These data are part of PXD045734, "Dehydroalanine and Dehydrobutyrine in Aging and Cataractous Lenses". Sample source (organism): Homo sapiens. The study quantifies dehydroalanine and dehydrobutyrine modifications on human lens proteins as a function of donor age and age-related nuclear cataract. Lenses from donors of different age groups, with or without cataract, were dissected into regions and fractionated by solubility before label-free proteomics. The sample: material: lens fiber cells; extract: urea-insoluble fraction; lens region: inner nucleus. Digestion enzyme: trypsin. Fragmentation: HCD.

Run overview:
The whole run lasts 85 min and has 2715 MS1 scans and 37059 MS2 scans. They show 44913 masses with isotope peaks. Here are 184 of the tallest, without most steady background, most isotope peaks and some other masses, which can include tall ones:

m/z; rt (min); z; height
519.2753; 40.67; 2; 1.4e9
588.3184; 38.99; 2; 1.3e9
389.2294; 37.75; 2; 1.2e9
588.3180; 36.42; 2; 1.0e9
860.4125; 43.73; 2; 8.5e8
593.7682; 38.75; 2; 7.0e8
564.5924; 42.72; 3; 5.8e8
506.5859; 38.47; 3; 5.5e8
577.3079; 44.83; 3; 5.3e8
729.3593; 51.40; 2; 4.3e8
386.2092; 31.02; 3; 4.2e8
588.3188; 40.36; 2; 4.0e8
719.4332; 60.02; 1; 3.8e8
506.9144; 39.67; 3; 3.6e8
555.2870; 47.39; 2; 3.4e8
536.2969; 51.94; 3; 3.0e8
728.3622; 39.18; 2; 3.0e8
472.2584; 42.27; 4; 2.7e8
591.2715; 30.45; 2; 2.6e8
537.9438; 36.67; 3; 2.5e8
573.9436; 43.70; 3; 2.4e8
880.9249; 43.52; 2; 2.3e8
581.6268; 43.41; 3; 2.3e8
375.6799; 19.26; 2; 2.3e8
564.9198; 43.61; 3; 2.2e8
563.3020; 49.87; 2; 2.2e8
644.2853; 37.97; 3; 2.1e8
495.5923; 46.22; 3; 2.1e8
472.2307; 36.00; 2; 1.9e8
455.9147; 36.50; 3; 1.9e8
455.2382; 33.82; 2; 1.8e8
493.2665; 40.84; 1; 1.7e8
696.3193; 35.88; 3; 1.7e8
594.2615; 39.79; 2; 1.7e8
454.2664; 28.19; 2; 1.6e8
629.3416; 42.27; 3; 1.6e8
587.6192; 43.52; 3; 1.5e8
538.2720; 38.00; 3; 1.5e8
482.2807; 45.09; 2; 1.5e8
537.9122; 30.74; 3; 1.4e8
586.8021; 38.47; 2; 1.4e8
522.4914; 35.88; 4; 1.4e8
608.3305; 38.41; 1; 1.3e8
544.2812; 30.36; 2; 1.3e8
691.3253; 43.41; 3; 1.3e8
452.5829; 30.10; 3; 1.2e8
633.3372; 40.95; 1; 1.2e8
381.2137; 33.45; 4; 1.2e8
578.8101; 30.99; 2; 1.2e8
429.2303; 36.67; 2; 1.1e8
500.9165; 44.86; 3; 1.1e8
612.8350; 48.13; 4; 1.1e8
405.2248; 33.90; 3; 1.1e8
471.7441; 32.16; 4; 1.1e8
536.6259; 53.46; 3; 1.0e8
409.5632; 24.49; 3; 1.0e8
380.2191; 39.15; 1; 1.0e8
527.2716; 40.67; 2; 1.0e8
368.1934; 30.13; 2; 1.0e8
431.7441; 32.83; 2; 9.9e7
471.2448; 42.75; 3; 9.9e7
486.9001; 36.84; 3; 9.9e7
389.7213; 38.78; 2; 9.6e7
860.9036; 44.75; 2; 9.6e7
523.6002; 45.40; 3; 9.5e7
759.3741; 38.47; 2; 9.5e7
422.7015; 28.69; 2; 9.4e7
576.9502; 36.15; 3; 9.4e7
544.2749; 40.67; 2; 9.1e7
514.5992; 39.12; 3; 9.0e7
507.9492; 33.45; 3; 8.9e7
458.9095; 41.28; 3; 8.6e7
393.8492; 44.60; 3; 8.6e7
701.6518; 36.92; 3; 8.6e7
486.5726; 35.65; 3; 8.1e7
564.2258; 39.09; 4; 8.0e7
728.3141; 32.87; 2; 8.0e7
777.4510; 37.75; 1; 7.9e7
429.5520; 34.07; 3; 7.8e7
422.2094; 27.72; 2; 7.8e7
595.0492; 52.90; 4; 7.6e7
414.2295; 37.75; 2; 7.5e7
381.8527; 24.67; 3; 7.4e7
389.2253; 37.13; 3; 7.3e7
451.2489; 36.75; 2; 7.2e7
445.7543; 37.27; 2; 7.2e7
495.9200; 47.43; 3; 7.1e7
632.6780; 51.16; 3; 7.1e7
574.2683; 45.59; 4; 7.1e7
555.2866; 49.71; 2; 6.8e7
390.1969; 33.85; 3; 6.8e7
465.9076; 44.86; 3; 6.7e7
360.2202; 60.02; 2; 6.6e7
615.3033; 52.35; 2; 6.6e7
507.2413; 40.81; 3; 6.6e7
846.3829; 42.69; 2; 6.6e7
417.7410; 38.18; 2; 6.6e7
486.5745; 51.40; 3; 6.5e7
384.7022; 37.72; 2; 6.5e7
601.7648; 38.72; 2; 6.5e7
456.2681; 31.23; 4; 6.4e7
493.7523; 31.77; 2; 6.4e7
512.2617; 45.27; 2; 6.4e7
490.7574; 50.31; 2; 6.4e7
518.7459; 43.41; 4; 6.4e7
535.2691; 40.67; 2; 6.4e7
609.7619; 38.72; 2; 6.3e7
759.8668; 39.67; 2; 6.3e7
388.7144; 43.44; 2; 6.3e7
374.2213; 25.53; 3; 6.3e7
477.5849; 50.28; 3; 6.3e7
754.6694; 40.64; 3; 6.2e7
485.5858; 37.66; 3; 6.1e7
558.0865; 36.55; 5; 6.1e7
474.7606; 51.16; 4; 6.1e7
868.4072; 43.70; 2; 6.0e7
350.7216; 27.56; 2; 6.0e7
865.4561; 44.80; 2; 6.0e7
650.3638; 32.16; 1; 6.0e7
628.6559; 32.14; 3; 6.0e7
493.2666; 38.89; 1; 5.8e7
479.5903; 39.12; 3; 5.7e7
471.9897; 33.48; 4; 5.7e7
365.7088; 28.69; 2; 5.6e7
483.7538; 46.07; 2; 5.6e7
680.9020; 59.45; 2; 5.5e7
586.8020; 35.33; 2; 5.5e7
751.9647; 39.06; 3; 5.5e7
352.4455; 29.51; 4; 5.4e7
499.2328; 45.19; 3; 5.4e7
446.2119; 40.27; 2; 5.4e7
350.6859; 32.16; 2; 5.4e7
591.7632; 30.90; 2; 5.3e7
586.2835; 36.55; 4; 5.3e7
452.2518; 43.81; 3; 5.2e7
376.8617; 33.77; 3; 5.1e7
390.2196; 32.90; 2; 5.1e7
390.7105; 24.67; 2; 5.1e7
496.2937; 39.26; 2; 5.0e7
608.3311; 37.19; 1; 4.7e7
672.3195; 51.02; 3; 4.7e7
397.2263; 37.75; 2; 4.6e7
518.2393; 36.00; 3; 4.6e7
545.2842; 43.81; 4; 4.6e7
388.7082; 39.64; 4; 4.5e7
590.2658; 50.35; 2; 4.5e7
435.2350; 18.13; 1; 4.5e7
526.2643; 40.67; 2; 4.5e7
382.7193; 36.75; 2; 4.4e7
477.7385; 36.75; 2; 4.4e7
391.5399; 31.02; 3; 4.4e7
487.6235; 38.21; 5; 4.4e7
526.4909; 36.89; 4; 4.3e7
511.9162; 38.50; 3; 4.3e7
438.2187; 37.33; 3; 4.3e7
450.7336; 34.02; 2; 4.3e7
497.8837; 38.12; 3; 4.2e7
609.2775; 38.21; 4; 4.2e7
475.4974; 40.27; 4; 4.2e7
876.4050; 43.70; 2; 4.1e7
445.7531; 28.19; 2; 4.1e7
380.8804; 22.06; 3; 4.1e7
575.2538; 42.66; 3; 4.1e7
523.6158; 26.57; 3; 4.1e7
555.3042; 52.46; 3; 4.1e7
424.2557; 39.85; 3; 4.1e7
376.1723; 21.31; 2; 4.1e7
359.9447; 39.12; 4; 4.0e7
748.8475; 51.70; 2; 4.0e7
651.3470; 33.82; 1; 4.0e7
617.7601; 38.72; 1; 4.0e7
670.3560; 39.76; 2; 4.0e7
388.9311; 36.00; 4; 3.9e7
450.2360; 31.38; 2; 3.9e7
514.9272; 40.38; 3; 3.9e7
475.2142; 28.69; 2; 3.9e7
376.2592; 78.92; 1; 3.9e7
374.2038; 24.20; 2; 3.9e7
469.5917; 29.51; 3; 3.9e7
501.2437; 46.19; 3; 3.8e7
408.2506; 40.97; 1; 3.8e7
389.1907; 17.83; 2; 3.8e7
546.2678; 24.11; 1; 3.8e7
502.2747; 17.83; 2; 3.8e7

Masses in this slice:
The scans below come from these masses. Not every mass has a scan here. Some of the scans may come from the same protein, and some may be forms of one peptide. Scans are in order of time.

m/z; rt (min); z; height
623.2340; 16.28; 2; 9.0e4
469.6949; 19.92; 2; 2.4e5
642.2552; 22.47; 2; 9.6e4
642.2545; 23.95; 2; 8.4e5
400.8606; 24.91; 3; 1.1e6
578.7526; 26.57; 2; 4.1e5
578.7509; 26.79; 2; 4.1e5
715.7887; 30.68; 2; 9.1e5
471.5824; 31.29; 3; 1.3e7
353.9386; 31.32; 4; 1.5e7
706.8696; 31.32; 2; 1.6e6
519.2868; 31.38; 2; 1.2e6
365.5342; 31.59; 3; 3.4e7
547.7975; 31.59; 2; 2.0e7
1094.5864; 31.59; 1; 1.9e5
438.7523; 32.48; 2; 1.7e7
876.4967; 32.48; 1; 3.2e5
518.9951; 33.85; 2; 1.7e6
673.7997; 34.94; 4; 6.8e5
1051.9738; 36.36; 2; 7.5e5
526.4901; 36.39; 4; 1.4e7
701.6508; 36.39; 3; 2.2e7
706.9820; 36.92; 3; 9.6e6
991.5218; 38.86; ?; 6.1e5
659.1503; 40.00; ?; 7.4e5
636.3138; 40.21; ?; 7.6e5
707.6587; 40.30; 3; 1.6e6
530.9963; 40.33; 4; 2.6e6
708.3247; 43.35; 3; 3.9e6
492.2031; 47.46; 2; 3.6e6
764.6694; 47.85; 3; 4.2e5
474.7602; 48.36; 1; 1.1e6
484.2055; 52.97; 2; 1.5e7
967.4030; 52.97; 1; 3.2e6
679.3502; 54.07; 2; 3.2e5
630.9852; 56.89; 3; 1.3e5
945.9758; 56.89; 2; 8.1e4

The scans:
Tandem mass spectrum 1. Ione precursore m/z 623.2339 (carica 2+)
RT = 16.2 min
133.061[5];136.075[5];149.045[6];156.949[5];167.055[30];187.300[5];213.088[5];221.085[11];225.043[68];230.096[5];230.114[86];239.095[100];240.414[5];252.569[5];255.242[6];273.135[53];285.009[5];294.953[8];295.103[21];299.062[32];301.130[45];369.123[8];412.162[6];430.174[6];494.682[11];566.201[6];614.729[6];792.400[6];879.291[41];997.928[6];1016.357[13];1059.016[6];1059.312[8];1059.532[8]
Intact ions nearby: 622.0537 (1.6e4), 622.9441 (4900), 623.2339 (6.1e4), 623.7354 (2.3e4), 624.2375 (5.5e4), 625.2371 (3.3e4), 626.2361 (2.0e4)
Assignments:
133.061	y1+
136.075	imm. Y
213.088	y2-NH3+
230.114	y2+
273.135	a2+
301.130	b2+
412.162	b3-H2O+
430.174	b3+
614.729	precursor-NH3++
879.291	b7+
1016.357	b8+
Best hit: HYEC(+57.02)SSDHPN
How sure: firm

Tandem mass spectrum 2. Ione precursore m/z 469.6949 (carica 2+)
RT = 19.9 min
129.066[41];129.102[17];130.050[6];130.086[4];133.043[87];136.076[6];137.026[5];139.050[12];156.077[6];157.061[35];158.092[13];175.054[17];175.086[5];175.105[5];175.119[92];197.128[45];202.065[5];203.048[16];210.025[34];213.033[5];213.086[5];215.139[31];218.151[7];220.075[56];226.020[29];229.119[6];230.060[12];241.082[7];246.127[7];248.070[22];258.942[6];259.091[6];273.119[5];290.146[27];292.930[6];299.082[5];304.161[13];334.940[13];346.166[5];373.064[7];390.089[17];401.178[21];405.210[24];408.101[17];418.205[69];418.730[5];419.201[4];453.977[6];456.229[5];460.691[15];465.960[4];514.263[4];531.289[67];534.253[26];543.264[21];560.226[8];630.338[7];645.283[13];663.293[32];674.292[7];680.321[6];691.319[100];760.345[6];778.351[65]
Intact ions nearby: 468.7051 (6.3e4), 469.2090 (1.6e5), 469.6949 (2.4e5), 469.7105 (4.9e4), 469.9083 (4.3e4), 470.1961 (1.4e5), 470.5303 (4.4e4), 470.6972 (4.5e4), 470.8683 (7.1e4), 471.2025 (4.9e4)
Assignments:
133.043	a1+
158.092	y1-NH3+
175.119	y1+
220.075	a2+
230.060	b2-H2O+
248.070	b2+
273.119	y2-NH3+
290.146	y2+
346.166	y5++
390.089	b3-H2O+
401.178	y3-NH3+
408.101	b3+
418.205	y3+
460.691	precursor-H2O++
514.263	y4-NH3+
531.289	y4+
674.292	y5-NH3+
691.319	y5+
760.345	y6-H2O+
778.351	y6+
Best hit: C(+57.02)SC(+57.02)LQDR
How sure: firm

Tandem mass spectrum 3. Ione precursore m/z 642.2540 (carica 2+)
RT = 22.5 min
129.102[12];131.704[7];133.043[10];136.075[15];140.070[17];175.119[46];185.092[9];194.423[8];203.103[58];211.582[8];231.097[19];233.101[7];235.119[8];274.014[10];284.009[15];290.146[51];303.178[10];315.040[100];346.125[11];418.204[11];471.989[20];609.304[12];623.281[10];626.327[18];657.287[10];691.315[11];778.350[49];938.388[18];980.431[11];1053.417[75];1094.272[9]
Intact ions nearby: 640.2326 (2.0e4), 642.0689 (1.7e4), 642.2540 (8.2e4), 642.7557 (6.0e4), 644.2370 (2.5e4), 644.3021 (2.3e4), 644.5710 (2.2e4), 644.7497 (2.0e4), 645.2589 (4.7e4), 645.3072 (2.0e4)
Relative to scan 2, the neutral mass is about 345.12 Da heavier. The peaks in common include scan 2's y1+, y2+, y3+, y5+ and y6+.
Assignments:
133.043	imm. C(cam)
175.119	y1+
203.103	a2+
231.097	b2+
290.146	y2+
346.125	b3+
418.204	y3+
691.315	y5+
778.350	y6+
938.388	y7+
1053.417	y8+
Best hit: TEDC(+57.02)SC(+57.02)LQDR
How sure: firm

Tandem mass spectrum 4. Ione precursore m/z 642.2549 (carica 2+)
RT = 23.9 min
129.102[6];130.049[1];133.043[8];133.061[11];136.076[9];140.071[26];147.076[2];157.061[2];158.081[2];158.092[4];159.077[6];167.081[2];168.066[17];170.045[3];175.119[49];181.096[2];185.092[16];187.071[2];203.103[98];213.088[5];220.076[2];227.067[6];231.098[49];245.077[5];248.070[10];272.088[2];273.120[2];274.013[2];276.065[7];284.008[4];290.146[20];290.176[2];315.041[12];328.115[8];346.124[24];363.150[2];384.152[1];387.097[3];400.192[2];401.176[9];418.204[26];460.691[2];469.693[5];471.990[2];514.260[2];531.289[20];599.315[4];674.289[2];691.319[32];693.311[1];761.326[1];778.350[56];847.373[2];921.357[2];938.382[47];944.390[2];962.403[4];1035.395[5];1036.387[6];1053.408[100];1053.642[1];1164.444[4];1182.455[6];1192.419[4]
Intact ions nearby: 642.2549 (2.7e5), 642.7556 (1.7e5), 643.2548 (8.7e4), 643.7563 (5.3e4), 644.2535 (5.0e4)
Same precursor as scan 3. Recurring here: scan 3's b3+, y1+, y2+, y3+, y5+, y6+, y7+ and y8+.
Assignments:
133.043	imm. C(cam)
158.092	y1-NH3+
175.119	y1+
203.103	a2+
213.088	b2-H2O+
220.076	internal C(+57.02)S-CO
227.067	internal ED-H2O
231.098	b2+
245.077	internal ED
248.070	internal C(+57.02)S
273.120	y2-NH3+
276.065	internal DC(+57.02)
290.146	y2+
328.115	b3-H2O+
346.124	b3+
400.192	y3-H2O+
401.176	y3-NH3+
418.204	y3+
460.691	y7-H2O++
469.693	y7++
514.260	y4-NH3+
531.289	y4+
674.289	y5-NH3+
691.319	y5+
761.326	y6-NH3+
778.350	y6+
921.357	y7-NH3+
938.382	y7+
1035.395	y8-H2O+
1036.387	y8-NH3+
1053.408	y8+
1164.444	y9-H2O+
1182.455	y9+
Best hit: TEDC(+57.02)SC(+57.02)LQDR
How sure: firm

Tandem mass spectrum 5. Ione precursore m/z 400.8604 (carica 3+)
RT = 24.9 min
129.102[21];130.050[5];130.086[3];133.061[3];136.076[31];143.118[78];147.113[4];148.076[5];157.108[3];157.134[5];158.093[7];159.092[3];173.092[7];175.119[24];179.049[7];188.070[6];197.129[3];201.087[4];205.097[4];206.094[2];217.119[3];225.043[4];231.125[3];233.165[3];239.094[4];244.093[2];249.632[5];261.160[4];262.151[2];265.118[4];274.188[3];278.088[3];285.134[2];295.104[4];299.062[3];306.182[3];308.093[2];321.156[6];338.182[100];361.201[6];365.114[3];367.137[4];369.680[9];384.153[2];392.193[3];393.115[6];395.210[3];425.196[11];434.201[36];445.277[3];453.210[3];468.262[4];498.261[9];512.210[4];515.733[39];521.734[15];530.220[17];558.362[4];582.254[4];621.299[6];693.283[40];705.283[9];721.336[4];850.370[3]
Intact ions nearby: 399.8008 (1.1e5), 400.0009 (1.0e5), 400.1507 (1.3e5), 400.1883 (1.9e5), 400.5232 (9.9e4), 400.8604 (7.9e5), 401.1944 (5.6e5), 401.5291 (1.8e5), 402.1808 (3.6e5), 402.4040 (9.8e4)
Assignments: no assignments
Best hit: no peptide assigned

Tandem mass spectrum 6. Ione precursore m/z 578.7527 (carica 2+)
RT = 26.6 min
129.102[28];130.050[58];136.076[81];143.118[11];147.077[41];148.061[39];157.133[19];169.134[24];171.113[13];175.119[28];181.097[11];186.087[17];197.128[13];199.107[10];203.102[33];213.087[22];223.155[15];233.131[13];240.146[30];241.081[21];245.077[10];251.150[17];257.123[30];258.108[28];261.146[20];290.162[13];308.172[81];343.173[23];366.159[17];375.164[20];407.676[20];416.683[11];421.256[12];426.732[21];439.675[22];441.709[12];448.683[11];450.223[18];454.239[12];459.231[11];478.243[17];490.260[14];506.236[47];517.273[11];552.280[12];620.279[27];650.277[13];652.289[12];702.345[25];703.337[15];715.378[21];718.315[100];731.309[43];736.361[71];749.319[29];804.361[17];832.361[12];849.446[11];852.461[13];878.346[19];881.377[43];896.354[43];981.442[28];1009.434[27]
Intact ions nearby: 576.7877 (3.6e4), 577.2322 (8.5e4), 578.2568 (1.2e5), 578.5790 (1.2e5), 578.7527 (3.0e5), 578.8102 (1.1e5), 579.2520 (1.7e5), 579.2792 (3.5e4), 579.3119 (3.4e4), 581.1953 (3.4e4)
Assignments:
130.050	y1-H2O+
136.076	imm. Y
148.061	y1+
245.077	b2+
261.146	y2+
366.159	b6-H2O++
375.164	b6++
439.675	b7-H2O++
448.683	b7++
731.309	b6-H2O+
749.319	b6+
832.361	b7-CH4SO+
878.346	b7-H2O+
896.354	b7+
981.442	a8+
1009.434	b8+
Best hit: EDYRGQM(+15.99)IE
How sure: good

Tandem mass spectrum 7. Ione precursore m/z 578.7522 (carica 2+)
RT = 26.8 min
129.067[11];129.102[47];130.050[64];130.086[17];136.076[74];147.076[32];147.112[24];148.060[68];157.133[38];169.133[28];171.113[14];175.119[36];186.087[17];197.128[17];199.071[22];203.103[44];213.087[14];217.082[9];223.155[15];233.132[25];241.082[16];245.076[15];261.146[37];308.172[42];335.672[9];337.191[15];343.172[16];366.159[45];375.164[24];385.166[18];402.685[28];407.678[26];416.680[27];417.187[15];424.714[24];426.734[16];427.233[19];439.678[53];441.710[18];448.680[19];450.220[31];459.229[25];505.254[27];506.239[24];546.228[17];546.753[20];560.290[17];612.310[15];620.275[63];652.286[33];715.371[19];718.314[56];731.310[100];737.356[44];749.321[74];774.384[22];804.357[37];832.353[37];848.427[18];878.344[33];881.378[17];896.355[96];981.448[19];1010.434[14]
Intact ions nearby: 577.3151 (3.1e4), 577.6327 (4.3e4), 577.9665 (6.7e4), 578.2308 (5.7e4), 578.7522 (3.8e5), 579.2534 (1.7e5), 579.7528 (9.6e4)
The same precursor as scan 6 and at about the same time. Recurring here: scan 6's b2+, b6+, b6++, b7+, b7++, y1+ and y2+.
Assignments:
130.050	y1-H2O+
136.076	imm. Y
148.060	y1+
217.082	a2+
245.076	b2+
261.146	y2+
366.159	b6-H2O++
375.164	b6++
439.678	b7-H2O++
448.680	b7++
505.254	internal YRGQ
546.228	b4-H2O+
546.753	precursor-CH4SO++
731.310	b6-H2O+
749.321	b6+
832.353	b7-CH4SO+
848.427	y7-CH4SO+
878.344	b7-H2O+
896.355	b7+
1010.434	y8-NH3+
Best hit: EDYRGQM(+15.99)IE
How sure: firm

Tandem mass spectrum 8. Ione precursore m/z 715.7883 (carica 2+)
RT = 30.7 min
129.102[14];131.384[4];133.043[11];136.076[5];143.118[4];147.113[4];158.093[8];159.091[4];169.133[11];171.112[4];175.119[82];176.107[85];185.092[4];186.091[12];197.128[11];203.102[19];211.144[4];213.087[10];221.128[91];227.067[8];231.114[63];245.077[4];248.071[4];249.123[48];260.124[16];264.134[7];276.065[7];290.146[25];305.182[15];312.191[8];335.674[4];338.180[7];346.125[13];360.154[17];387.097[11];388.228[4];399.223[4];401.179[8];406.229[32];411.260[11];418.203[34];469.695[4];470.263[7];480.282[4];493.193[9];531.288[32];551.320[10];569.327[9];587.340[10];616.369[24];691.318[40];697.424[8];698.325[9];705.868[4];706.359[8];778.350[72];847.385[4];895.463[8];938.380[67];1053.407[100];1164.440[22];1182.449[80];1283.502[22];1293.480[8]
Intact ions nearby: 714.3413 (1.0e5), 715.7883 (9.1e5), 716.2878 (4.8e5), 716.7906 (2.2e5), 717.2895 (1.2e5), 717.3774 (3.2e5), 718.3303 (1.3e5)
Relative to scan 4, this peptide measures about 147.07 Da heavier. The peaks in common include scan 4's y3+, y4+, y5+, y6+, y7+, y7++, y8+ and y9+. Shifted by that mass: scan 4's b3+ to 493.193 (b4+ here).
Assignments:
133.043	imm. C(cam)
158.093	y1-NH3+
175.119	y1+
221.128	a2+
227.067	internal ED-H2O
231.114	b2-H2O+
245.077	internal ED
248.071	internal C(+57.02)S
249.123	b2+
276.065	internal DC(+57.02)
290.146	y2+
346.125	internal TED
360.154	b3-H2O+
401.179	y3-NH3+
418.203	y3+
469.695	y7++
493.193	b4+
531.288	y4+
691.318	y5+
778.350	y6+
938.380	y7+
1053.407	y8+
1164.440	y9-H2O+
1182.449	y9+
1283.502	y10+
Best hit: FTEDC(+57.02)SC(+57.02)LQDR
How sure: firm

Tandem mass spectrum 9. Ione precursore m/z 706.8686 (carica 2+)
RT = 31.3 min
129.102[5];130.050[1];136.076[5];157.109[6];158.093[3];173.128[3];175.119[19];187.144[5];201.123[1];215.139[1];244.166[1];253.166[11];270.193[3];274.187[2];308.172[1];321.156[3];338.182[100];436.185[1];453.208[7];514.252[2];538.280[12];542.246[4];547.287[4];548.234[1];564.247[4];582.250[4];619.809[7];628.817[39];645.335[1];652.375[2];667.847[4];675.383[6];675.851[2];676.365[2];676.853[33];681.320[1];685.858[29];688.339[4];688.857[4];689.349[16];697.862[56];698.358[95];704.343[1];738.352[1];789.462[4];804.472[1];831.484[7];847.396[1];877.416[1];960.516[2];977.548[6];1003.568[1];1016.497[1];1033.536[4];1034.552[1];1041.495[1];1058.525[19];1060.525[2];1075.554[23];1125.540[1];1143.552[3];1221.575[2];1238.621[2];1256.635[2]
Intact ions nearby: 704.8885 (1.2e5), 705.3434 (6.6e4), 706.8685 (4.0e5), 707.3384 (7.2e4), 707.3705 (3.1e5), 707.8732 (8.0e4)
Assignments:
136.076	imm. Y
157.109	y1-H2O+
158.093	y1-NH3+
175.119	y1+
253.166	b2-NH3+
270.193	b2+
321.156	y2-NH3+
338.182	y2+
436.185	y3-NH3+
453.208	y3+
538.280	b8++
564.247	y4-H2O+
582.250	y4+
619.809	b9++
675.383	b5+
697.862	precursor-H2O++
698.358	precursor-NH3++
738.352	y5+
831.484	b6+
960.516	b7+
1058.525	b8-NH3+
1075.554	b8+
1125.540	y8-H2O+
1143.552	y8+
1221.575	b9-NH3+
1238.621	b9+
Best hit: IRLYEREDYR
How sure: firm

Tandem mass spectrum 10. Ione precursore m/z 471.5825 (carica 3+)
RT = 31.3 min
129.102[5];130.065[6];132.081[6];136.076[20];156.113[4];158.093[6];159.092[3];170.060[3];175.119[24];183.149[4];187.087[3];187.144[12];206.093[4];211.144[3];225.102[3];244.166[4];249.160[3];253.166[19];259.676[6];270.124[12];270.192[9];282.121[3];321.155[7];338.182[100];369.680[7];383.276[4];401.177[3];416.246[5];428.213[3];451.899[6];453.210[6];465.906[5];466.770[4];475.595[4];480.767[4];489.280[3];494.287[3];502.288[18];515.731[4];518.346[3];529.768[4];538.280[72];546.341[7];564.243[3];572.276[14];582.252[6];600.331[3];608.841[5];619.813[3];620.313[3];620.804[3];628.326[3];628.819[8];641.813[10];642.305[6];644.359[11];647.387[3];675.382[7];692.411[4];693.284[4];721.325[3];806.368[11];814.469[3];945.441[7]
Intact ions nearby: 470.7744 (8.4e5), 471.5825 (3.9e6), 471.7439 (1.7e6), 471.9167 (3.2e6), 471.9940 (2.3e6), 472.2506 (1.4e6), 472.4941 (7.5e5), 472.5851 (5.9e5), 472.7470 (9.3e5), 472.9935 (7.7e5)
Same neutral mass as scan 9, at another charge and at about the same time. Shared peaks include that scan's b2+, b5+, b8++, b9++, y1+, y2+, y3+ and y4+.
Assignments:
136.076	imm. Y
158.093	y1-NH3+
175.119	y1+
253.166	b2-NH3+
270.192	b2+
321.155	y2-NH3+
338.182	y2+
369.680	y5++
383.276	b3+
401.177	internal RED
416.246	b6++
453.210	y3+
465.906	precursor-NH3+++
480.767	b7++
515.731	y7++
518.346	a4+
529.768	b8-NH3++
538.280	b8++
546.341	b4+
564.243	y4-H2O+
572.276	y8++
582.252	y4+
619.813	b9++
620.313	b9++ 13C
641.813	y9-NH3++
647.387	a5+
675.382	b5+
721.325	y5-NH3+
Best hit: IRLYEREDYR
How sure: firm

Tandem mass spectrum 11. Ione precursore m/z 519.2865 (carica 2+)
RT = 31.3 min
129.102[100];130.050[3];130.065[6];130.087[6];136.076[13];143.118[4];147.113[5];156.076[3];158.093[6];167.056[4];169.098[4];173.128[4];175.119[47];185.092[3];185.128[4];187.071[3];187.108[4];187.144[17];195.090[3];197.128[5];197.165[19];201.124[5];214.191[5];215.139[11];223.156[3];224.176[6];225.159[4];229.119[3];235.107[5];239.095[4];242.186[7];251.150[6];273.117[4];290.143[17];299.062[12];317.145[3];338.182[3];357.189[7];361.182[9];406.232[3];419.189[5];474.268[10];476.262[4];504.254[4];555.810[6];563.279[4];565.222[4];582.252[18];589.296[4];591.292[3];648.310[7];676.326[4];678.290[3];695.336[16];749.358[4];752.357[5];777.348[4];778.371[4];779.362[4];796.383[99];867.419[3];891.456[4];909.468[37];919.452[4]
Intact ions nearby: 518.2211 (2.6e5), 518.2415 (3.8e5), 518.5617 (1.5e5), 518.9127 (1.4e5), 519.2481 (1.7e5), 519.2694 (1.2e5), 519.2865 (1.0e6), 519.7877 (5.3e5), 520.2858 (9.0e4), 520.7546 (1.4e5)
Assignments:
136.076	imm. Y
158.093	y1-NH3+
175.119	y1+
187.144	internal IT-CO
197.128	internal IT-H2O
214.191	a2+
215.139	internal IT
224.176	b2-H2O+
225.159	b2-NH3+
242.186	b2+
273.117	y2-NH3+
290.143	y2+
419.189	y3+
565.222	y4-NH3+
582.252	y4+
695.336	y5+
778.371	y6-H2O+
779.362	y6-NH3+
796.383	y6+
891.456	y7-H2O+
909.468	y7+
Best hit: KITLYEDR
How sure: firm

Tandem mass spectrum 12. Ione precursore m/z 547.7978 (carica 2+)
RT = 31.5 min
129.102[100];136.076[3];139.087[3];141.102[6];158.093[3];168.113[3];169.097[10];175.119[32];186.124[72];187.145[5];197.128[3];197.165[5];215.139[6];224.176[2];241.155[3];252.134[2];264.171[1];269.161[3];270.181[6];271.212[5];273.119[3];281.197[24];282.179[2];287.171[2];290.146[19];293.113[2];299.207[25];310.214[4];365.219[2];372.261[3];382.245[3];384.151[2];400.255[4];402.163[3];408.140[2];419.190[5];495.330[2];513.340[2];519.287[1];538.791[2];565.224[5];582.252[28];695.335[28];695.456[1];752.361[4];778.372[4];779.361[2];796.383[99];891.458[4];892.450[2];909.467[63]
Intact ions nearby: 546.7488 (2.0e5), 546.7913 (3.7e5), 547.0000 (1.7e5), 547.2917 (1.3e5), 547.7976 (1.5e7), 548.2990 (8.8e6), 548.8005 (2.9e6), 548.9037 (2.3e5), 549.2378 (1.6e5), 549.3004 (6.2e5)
Relative to scan 11, this peptide measures about 57.02 Da heavier. The peaks in common include scan 11's y1+, y2+, y3+, y4+, y5+, y6+ and y7+. Shifted by that mass: that scan's b2+ to 299.207 (b3+ here).
Assignments:
136.076	imm. Y
158.093	y1-NH3+
168.113	b2-H2O+
169.097	b2-NH3+
175.119	y1+
186.124	b2+
187.145	internal IT-CO
197.128	internal IT-H2O
215.139	internal IT
271.212	a3+
273.119	y2-NH3+
281.197	b3-H2O+
282.179	b3-NH3+
290.146	y2+
293.113	internal YE
299.207	b3+
372.261	a4+
382.245	b4-H2O+
400.255	b4+
402.163	y3-NH3+
408.140	internal YED
419.190	y3+
495.330	b5-H2O+
513.340	b5+
519.287	y8++
538.791	precursor-H2O++
565.224	y4-NH3+
582.252	y4+
695.335	y5+
778.372	y6-H2O+
779.361	y6-NH3+
796.383	y6+
891.458	y7-H2O+
909.467	y7+
Best hit: GKITLYEDR
How sure: firm

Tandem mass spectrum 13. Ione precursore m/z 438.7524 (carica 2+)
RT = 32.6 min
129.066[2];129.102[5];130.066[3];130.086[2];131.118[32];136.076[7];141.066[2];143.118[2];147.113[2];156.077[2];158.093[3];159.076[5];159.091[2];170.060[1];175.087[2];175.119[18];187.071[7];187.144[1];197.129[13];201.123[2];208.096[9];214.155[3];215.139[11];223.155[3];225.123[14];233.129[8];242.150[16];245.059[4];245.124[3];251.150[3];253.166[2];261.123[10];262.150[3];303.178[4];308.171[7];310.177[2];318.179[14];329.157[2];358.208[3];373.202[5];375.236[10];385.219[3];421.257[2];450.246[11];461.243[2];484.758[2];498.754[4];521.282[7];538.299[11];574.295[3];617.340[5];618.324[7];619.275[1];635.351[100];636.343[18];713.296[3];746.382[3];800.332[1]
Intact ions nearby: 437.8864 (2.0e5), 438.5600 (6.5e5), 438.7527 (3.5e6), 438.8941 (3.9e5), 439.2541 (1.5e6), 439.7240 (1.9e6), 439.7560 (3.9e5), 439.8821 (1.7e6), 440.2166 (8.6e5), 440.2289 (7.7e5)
Assignments:
136.076	imm. Y
158.093	y1-NH3+
175.119	y1+
201.123	internal LS
214.155	a2+
225.123	b2-NH3+
233.129	internal PY-CO
242.150	b2+
245.124	y2-NH3+
261.123	internal PY
262.150	y2+
318.179	y5++
358.208	y3-NH3+
373.202	y6-H2O++
375.236	y3+
461.243	internal PYLS
538.299	y4+
617.340	y5-H2O+
618.324	y5-NH3+
635.351	y5+
746.382	y6-NH3+
Best hit: LQPYLSR
How sure: firm

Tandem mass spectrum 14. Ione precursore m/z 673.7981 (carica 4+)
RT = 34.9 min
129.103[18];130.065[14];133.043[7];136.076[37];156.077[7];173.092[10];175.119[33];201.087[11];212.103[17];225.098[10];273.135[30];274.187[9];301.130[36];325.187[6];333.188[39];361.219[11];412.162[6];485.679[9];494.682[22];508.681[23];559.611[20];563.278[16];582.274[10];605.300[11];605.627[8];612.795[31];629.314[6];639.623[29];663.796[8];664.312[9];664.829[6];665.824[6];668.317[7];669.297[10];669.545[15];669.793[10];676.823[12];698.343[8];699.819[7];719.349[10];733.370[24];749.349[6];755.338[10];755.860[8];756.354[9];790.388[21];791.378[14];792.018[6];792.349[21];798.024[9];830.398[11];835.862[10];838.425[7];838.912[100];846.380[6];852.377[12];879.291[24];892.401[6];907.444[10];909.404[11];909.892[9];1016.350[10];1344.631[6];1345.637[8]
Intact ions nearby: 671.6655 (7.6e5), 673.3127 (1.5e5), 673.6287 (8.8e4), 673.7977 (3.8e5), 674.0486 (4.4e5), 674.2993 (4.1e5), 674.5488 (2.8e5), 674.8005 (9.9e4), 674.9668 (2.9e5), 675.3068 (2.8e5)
Relative to scan 1, the neutral mass is about 1446.71 Da heavier. Recurring here: that scan's b2+, b7+ and b8+.
Assignments:
133.043	imm. C(cam)
136.076	imm. Y
175.119	y1+
212.103	internal PN
273.135	a2+
301.130	b2+
325.187	internal PNL
333.188	y3+
412.162	b3-H2O+
508.681	b8++
559.611	y14+++
605.300	y15+++
612.795	y10++
668.317	y11-NH3++
669.297	precursor-H2O++++
669.545	precursor-NH3++++
669.793	precursor-NH3++++ 13C
676.823	y11++
733.370	y12++
790.388	y13++
798.024	y20+++
830.398	y14-NH3++
838.912	y14++
852.377	y21+++
879.291	b7+
907.444	y15++
1016.350	b8+
Best hit: HYEC(+57.02)SSDHPNLQPYLSRC(+57.02)N(+0.98)SAR
How sure: good

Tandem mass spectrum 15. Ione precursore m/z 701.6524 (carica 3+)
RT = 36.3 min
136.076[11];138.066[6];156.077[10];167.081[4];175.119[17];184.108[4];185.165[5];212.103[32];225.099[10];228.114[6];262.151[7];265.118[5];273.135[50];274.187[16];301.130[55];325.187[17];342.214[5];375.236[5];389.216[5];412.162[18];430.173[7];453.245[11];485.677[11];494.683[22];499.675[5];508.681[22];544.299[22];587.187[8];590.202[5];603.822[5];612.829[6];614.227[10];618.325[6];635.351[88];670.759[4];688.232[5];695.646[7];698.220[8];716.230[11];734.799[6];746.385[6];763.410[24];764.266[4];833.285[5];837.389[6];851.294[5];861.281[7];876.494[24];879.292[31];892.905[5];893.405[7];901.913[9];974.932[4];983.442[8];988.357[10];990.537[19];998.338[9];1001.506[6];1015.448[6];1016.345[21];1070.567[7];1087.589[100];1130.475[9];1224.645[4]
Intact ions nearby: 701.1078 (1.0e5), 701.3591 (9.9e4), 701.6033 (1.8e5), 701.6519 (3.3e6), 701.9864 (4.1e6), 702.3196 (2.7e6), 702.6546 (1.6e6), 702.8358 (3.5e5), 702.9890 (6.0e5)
Against scan 1, the neutral mass is about 857.48 Da heavier. The peaks in common include scan 1's b2+, b3+, b7+ and b8+. Moved by the same mass: scan 1's y1+ to 990.537 (y8+ here), y2+ to 1087.589 (y9+ here).
Assignments:
136.076	imm. Y
175.119	y1+
184.108	internal PN-CO
212.103	internal PN
262.151	y2+
273.135	a2+
301.130	b2+
325.187	internal PNL
375.236	y3+
412.162	b3-H2O+
430.173	b3+
453.245	internal PNLQ
499.675	b8-H2O++
508.681	b8++
544.299	y9++
590.202	b4+
603.822	y10-H2O++
612.829	y10++
614.227	b10++
618.325	y5-NH3+
635.351	y5+
695.646	precursor-H2O+++
734.799	b12++
746.385	y6-NH3+
763.410	y6+
764.266	b6+
837.389	y14++
851.294	a7+
861.281	b7-H2O+
876.494	y7+
879.292	b7+
892.905	y15-H2O++
893.405	y15-NH3++
901.913	y15++
974.932	y16-NH3++
983.442	y16++
988.357	a8+
990.537	y8+
998.338	b8-H2O+
1016.345	b8+
1070.567	y9-NH3+
1087.589	y9+
1224.645	y10+
Best hit: HYEC(+57.02)SSDHPNLQPYLSR
How sure: firm

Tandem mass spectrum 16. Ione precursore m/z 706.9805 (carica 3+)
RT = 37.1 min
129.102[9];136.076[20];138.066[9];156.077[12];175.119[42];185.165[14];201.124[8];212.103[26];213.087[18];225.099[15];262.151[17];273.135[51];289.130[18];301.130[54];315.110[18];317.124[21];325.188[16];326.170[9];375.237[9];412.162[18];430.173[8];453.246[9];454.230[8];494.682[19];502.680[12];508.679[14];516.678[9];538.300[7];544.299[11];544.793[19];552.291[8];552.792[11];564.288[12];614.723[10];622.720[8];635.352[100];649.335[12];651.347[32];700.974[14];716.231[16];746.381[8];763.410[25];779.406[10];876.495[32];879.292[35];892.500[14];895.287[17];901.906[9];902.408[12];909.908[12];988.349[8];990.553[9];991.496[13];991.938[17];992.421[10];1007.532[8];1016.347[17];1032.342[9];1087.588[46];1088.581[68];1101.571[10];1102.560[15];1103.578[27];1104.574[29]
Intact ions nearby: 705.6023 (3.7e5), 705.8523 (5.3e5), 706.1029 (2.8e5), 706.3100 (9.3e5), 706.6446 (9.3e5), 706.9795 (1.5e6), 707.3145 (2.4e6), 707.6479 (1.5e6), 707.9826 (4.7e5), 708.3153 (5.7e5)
Against scan 15, this peptide measures about 15.98 Da heavier. The peaks in common include that scan's y1+, y2+, y3+, y5+, y6+, y7+, y9+ and y9++. Moved by the same mass, divided by the ion's charge: scan 15's b8+ to 1032.342, b8++ to 516.678, y15++ to 909.908.
Assignments:
136.076	imm. Y
175.119	y1+
201.124	internal LS
212.103	internal PN
262.151	y2+
273.135	a2+
301.130	b2+
325.188	internal PNL
375.237	y3+
412.162	b3-H2O+
430.173	b3+
453.246	internal PNLQ
516.678	b8++
538.300	y4+
544.299	y9++
635.352	y5+
700.974	precursor-H2O+++
746.381	y6-NH3+
763.410	y6+
876.495	y7+
879.292	b7+
909.908	y15++
1032.342	b8+
1087.588	y9+
Best hit: HYEC(+57.02)SSDH(+15.99)PNLQPYLSR
How sure: fair
Competing matches: HYEC(+57.02)SSDHP(+15.99)NLQPYLSR (speculative)

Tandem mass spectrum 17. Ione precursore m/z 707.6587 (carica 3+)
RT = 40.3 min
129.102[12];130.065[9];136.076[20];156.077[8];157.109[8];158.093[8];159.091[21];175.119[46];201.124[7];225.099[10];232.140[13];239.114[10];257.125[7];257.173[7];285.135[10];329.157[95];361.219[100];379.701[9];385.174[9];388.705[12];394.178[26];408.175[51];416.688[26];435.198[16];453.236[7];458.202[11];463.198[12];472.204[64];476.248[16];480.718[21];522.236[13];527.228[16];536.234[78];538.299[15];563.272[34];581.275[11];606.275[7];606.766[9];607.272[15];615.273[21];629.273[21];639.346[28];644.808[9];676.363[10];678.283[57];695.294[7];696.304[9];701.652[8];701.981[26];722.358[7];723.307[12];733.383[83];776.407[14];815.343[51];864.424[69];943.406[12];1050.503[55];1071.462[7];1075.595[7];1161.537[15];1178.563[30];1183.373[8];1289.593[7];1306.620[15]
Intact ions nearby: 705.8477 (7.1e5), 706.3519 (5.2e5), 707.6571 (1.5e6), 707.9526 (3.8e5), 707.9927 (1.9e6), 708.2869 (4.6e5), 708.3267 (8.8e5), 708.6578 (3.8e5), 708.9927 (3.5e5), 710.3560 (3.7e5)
Assignments:
136.076	imm. Y
156.077	b3-H2O++
157.109	y1-H2O+
158.093	y1-NH3+
159.091	imm. W
175.119	y1+
201.124	internal LS
257.125	internal QQ
329.157	b3+
361.219	y3+
408.175	b7++
463.198	b8-H2O++
472.204	b8++
476.248	y4+
527.228	b9-H2O++
536.234	b9++
581.275	y10-NH3++
629.273	b10++
644.808	y11-H2O++
676.363	y6+
678.283	b6+
701.652	precursor-H2O+++
701.981	precursor-NH3+++
723.307	b12++
733.383	y7+
815.343	b7+
864.424	y8+
943.406	b8+
1050.503	y9+
1071.462	b9+
1161.537	y10-NH3+
1178.563	y10+
1289.593	y11-NH3+
1306.620	y11+
Best hit: RGDYADHQQWMGLSDSVR
How sure: firm

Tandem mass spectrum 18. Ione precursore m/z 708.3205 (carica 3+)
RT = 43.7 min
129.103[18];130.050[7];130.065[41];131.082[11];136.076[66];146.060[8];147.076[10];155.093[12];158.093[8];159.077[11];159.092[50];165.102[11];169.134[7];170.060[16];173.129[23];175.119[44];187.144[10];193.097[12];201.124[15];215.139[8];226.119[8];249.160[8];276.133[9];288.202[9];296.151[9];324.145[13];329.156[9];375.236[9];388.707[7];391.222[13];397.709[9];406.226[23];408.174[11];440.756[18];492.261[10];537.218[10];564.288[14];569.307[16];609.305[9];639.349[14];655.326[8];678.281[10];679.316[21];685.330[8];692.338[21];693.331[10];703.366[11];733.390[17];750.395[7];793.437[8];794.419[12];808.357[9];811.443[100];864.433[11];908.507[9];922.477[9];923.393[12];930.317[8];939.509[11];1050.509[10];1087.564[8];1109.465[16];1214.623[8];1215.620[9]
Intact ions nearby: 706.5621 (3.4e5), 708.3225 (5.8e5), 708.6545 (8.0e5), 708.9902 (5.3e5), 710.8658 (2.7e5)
Assignments:
136.076	imm. Y
158.093	y1-NH3+
159.092	imm. W
175.119	y1+
329.156	b3+
408.174	b7++
678.281	b6+
733.390	y7+
864.433	y8+
1050.509	y9+
Best hit: RGDYADHQ(+0.98)QWMGLSDSVR selected as M+1
How sure: speculative
Competing matches: RGDYADHQQ(+0.98)WMGLSDSVR selected as M+1 (speculative)

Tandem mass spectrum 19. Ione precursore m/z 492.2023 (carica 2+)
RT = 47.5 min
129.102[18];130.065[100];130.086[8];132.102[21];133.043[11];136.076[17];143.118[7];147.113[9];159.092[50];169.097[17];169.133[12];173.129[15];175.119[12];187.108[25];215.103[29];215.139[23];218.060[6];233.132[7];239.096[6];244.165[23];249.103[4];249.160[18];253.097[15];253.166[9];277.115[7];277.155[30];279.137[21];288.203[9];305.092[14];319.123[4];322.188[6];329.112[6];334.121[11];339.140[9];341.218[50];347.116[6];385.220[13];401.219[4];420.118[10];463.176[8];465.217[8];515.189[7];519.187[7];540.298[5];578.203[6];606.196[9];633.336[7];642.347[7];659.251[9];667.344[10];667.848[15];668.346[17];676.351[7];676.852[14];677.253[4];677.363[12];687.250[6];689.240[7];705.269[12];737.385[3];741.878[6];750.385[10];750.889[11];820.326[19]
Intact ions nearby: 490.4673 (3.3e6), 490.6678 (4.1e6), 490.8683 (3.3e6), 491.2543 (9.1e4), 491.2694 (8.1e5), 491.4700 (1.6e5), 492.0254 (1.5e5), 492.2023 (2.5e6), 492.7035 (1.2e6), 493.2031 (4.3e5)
Assignments:
132.102	y1+
133.043	imm. C(cam)
159.092	imm. W
187.108	a2+
215.103	b2+
215.139	y2-CH4SO+
279.137	y2+
305.092	internal SGC(+57.02)
401.219	y3-CH4SO+
420.118	internal DSGC(+57.02)
465.217	y3+
519.187	b5+
687.250	b6-H2O+
705.269	b6+
820.326	y7-CH4SO+
Best hit: VDSGC(+57.02)WM(+15.99)L
How sure: tentative

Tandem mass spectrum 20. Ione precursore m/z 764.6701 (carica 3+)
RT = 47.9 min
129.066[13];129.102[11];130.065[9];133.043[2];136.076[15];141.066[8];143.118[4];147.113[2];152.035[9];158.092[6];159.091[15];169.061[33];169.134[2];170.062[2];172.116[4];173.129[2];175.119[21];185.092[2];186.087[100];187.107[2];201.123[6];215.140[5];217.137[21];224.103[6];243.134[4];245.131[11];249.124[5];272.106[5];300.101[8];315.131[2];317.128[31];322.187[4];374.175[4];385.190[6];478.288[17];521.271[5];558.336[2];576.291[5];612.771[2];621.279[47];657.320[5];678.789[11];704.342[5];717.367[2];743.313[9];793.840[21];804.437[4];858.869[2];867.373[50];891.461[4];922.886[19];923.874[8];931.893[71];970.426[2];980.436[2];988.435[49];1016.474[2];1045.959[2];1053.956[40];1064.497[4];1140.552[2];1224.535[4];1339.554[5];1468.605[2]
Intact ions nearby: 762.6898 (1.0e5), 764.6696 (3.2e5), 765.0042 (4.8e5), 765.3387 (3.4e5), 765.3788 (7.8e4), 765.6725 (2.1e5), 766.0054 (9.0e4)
Assignments:
133.043	imm. C(cam)
158.092	a2+
169.061	b2-NH3+
170.062	b2-NH3+ 13C
175.119	y1+
186.087	b2+
215.140	internal IE-CO
217.137	internal MI-CO
243.134	internal IE
245.131	internal MI
249.124	internal FT
300.101	b3-NH3+
317.128	b3+
322.187	y2+
374.175	internal MIE
478.288	y3+
576.291	y4-NH3+
612.771	y9-NH3++
621.279	y9++
678.789	y10++
704.342	y5-NH3+
743.313	y11++
793.840	y12++
867.373	y13++
922.886	y14-H2O++
931.893	y14++
988.435	y15++
1053.956	y16++
1064.497	y8-NH3+
1224.535	y9-NH3+
1339.554	y10-NH3+
1468.605	y11-NH3+
Best hit: GQMIEFTEDC(+57.02)SC(+57.02)LQDRFR
How sure: firm

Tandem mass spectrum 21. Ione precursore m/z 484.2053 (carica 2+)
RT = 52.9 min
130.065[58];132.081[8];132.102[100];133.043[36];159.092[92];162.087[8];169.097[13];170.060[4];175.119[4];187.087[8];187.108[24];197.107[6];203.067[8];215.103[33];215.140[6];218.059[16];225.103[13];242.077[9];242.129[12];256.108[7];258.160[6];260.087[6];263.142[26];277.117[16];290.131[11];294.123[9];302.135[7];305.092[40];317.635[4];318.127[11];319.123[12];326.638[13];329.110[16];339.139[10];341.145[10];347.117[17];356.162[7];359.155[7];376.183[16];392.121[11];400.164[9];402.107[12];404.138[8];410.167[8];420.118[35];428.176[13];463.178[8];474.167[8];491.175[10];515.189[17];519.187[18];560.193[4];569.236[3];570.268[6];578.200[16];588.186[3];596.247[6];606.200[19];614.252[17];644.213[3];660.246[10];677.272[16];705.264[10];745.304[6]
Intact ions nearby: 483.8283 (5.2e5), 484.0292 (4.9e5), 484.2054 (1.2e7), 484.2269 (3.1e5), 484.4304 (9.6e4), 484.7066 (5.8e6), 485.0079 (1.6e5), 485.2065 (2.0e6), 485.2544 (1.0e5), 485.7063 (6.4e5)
Assignments:
132.102	y1+
133.043	imm. C(cam)
159.092	imm. W
187.108	a2+
215.103	b2+
242.077	internal DSG-H2O
260.087	internal DSG
263.142	y2+
302.135	b3+
305.092	internal SGC(+57.02)
341.145	b4-H2O+
359.155	b4+
404.138	internal GC(+57.02)W
420.118	internal DSGC(+57.02)
519.187	b5+
677.272	a6+
705.264	b6+
Best hit: VDSGC(+57.02)WML
How sure: firm

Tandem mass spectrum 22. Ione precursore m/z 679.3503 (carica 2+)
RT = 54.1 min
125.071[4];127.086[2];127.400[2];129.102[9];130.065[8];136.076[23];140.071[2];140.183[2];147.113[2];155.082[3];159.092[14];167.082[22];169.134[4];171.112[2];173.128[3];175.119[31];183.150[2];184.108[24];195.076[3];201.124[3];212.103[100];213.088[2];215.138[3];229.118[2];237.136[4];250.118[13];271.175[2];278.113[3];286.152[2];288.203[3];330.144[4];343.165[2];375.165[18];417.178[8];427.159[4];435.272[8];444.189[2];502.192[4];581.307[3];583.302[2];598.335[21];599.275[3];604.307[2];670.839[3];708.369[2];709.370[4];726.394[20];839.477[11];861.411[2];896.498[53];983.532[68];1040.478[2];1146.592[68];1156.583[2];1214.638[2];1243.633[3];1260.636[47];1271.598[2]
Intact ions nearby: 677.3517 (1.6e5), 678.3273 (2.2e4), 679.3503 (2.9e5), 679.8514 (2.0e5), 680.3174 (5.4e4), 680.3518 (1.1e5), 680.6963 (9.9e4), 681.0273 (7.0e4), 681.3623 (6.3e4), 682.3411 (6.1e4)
Assignments:
136.076	imm. Y
171.112	internal GL
175.119	y1+
184.108	a2+
195.076	b2-NH3+
212.103	b2+
250.118	internal NY-CO
271.175	y2-NH3+
278.113	internal NY
288.203	y2+
375.165	b3+
435.272	y3+
444.189	b4-H2O+
502.192	b5-NH3+
581.307	y4-NH3+
598.335	y4+
670.839	precursor-NH3++
709.370	y5-NH3+
726.394	y5+
839.477	y6+
896.498	y7+
983.532	y8+
1146.592	y9+
1260.636	y10+
Best hit: PNYSGLQYFLR
How sure: firm

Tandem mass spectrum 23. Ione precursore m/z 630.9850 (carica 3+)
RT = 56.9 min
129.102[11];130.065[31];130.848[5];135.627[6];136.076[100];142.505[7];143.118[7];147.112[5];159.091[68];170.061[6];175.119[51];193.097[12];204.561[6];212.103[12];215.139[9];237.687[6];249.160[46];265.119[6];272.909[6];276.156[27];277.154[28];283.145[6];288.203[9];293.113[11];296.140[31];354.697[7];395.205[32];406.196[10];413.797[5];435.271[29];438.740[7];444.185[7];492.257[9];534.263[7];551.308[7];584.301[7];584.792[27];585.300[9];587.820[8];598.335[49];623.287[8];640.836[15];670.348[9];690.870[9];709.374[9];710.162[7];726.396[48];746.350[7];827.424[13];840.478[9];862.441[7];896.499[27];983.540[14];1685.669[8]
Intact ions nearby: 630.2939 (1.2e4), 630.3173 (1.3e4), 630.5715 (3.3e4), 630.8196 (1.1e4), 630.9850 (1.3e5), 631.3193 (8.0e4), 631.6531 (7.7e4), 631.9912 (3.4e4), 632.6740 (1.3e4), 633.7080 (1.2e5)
Against scan 22, the neutral mass is about 533.25 Da heavier. The peaks in common include scan 22's y1+, y2+, y3+, y4+, y5+, y7+ and y8+.
Assignments:
136.076	imm. Y
175.119	y1+
212.103	internal PN
249.160	a2+
265.119	internal YE-CO
277.154	b2+
288.203	y2+
293.113	internal YE
406.196	b3+
435.271	y3+
534.263	b4+
598.335	y4+
670.348	y11-H2O++
709.374	y5-NH3+
726.396	y5+
896.499	y7+
983.540	y8+
Best hit: LYEQPNYSGLQYFLR
How sure: firm

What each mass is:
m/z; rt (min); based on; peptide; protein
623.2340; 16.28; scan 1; HYEC(+57.02)SSDHPN; CRYGD
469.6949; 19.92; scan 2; C(+57.02)SC(+57.02)LQDR; CRYGD
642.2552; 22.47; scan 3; TEDC(+57.02)SC(+57.02)LQDR; CRYGD
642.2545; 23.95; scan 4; TEDC(+57.02)SC(+57.02)LQDR; CRYGD
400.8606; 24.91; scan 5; unknown; -
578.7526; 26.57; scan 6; EDYRGQM(+15.99)IE; CRYGD
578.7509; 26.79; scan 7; EDYRGQM(+15.99)IE; CRYGD
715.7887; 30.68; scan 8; FTEDC(+57.02)SC(+57.02)LQDR; CRYGD
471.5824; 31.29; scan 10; IRLYEREDYR; CRYGD
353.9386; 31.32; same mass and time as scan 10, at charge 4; IRLYEREDYR; CRYGD
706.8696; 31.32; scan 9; IRLYEREDYR; CRYGD
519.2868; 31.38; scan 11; KITLYEDR; CRYGD
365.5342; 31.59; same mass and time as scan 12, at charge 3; GKITLYEDR; CRYGD
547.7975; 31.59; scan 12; GKITLYEDR; CRYGD
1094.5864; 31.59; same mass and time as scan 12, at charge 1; GKITLYEDR; CRYGD
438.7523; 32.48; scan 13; LQPYLSR; CRYGD
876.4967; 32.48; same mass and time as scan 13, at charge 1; LQPYLSR; CRYGD
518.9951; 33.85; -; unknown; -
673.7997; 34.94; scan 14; HYEC(+57.02)SSDHPNLQPYLSRC(+57.02)N(+0.98)SAR; CRYGD
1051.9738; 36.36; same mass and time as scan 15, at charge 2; HYEC(+57.02)SSDHPNLQPYLSR; CRYGD
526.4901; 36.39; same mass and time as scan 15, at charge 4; HYEC(+57.02)SSDHPNLQPYLSR; CRYGD
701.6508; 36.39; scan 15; HYEC(+57.02)SSDHPNLQPYLSR; CRYGD
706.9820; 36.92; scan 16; HYEC(+57.02)SSDH(+15.99)PNLQPYLSR (uncertain); CRYGD, if the peptide is right
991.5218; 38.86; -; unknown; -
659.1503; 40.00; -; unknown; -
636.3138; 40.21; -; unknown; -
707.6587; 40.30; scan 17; RGDYADHQQWMGLSDSVR; CRYGD
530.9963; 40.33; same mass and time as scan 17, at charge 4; RGDYADHQQWMGLSDSVR; CRYGD
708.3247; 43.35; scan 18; RGDYADHQ(+0.98)QWMGLSDSVR selected as M+1 (only a guess); CRYGD, if the peptide is right
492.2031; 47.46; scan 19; VDSGC(+57.02)WM(+15.99)L (uncertain); CRYGD (or a close relative), if the peptide is right
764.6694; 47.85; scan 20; GQMIEFTEDC(+57.02)SC(+57.02)LQDRFR; CRYGD
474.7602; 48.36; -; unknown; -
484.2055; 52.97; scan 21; VDSGC(+57.02)WML; CRYGD (or a close relative)
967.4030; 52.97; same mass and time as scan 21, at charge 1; VDSGC(+57.02)WML; CRYGD (or a close relative)
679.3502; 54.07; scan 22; PNYSGLQYFLR; CRYGD
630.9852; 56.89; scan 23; LYEQPNYSGLQYFLR; CRYGD
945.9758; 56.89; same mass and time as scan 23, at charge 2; LYEQPNYSGLQYFLR; CRYGD

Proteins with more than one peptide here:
- Scans 1, 2, 3, 4, 6, 7, 8, 9, 10, 11, 12, 13, 14, 15, 17, 20, 21, 22 and 23: 16 peptides of Gamma-crystallin D (CRYGD, P07320). These scans cover residues 2-10, 16-77 and 90-117 of its 174 residues. 1 of the peptides could also come from a close relative. Scans 16, 18 and 19 may belong here too.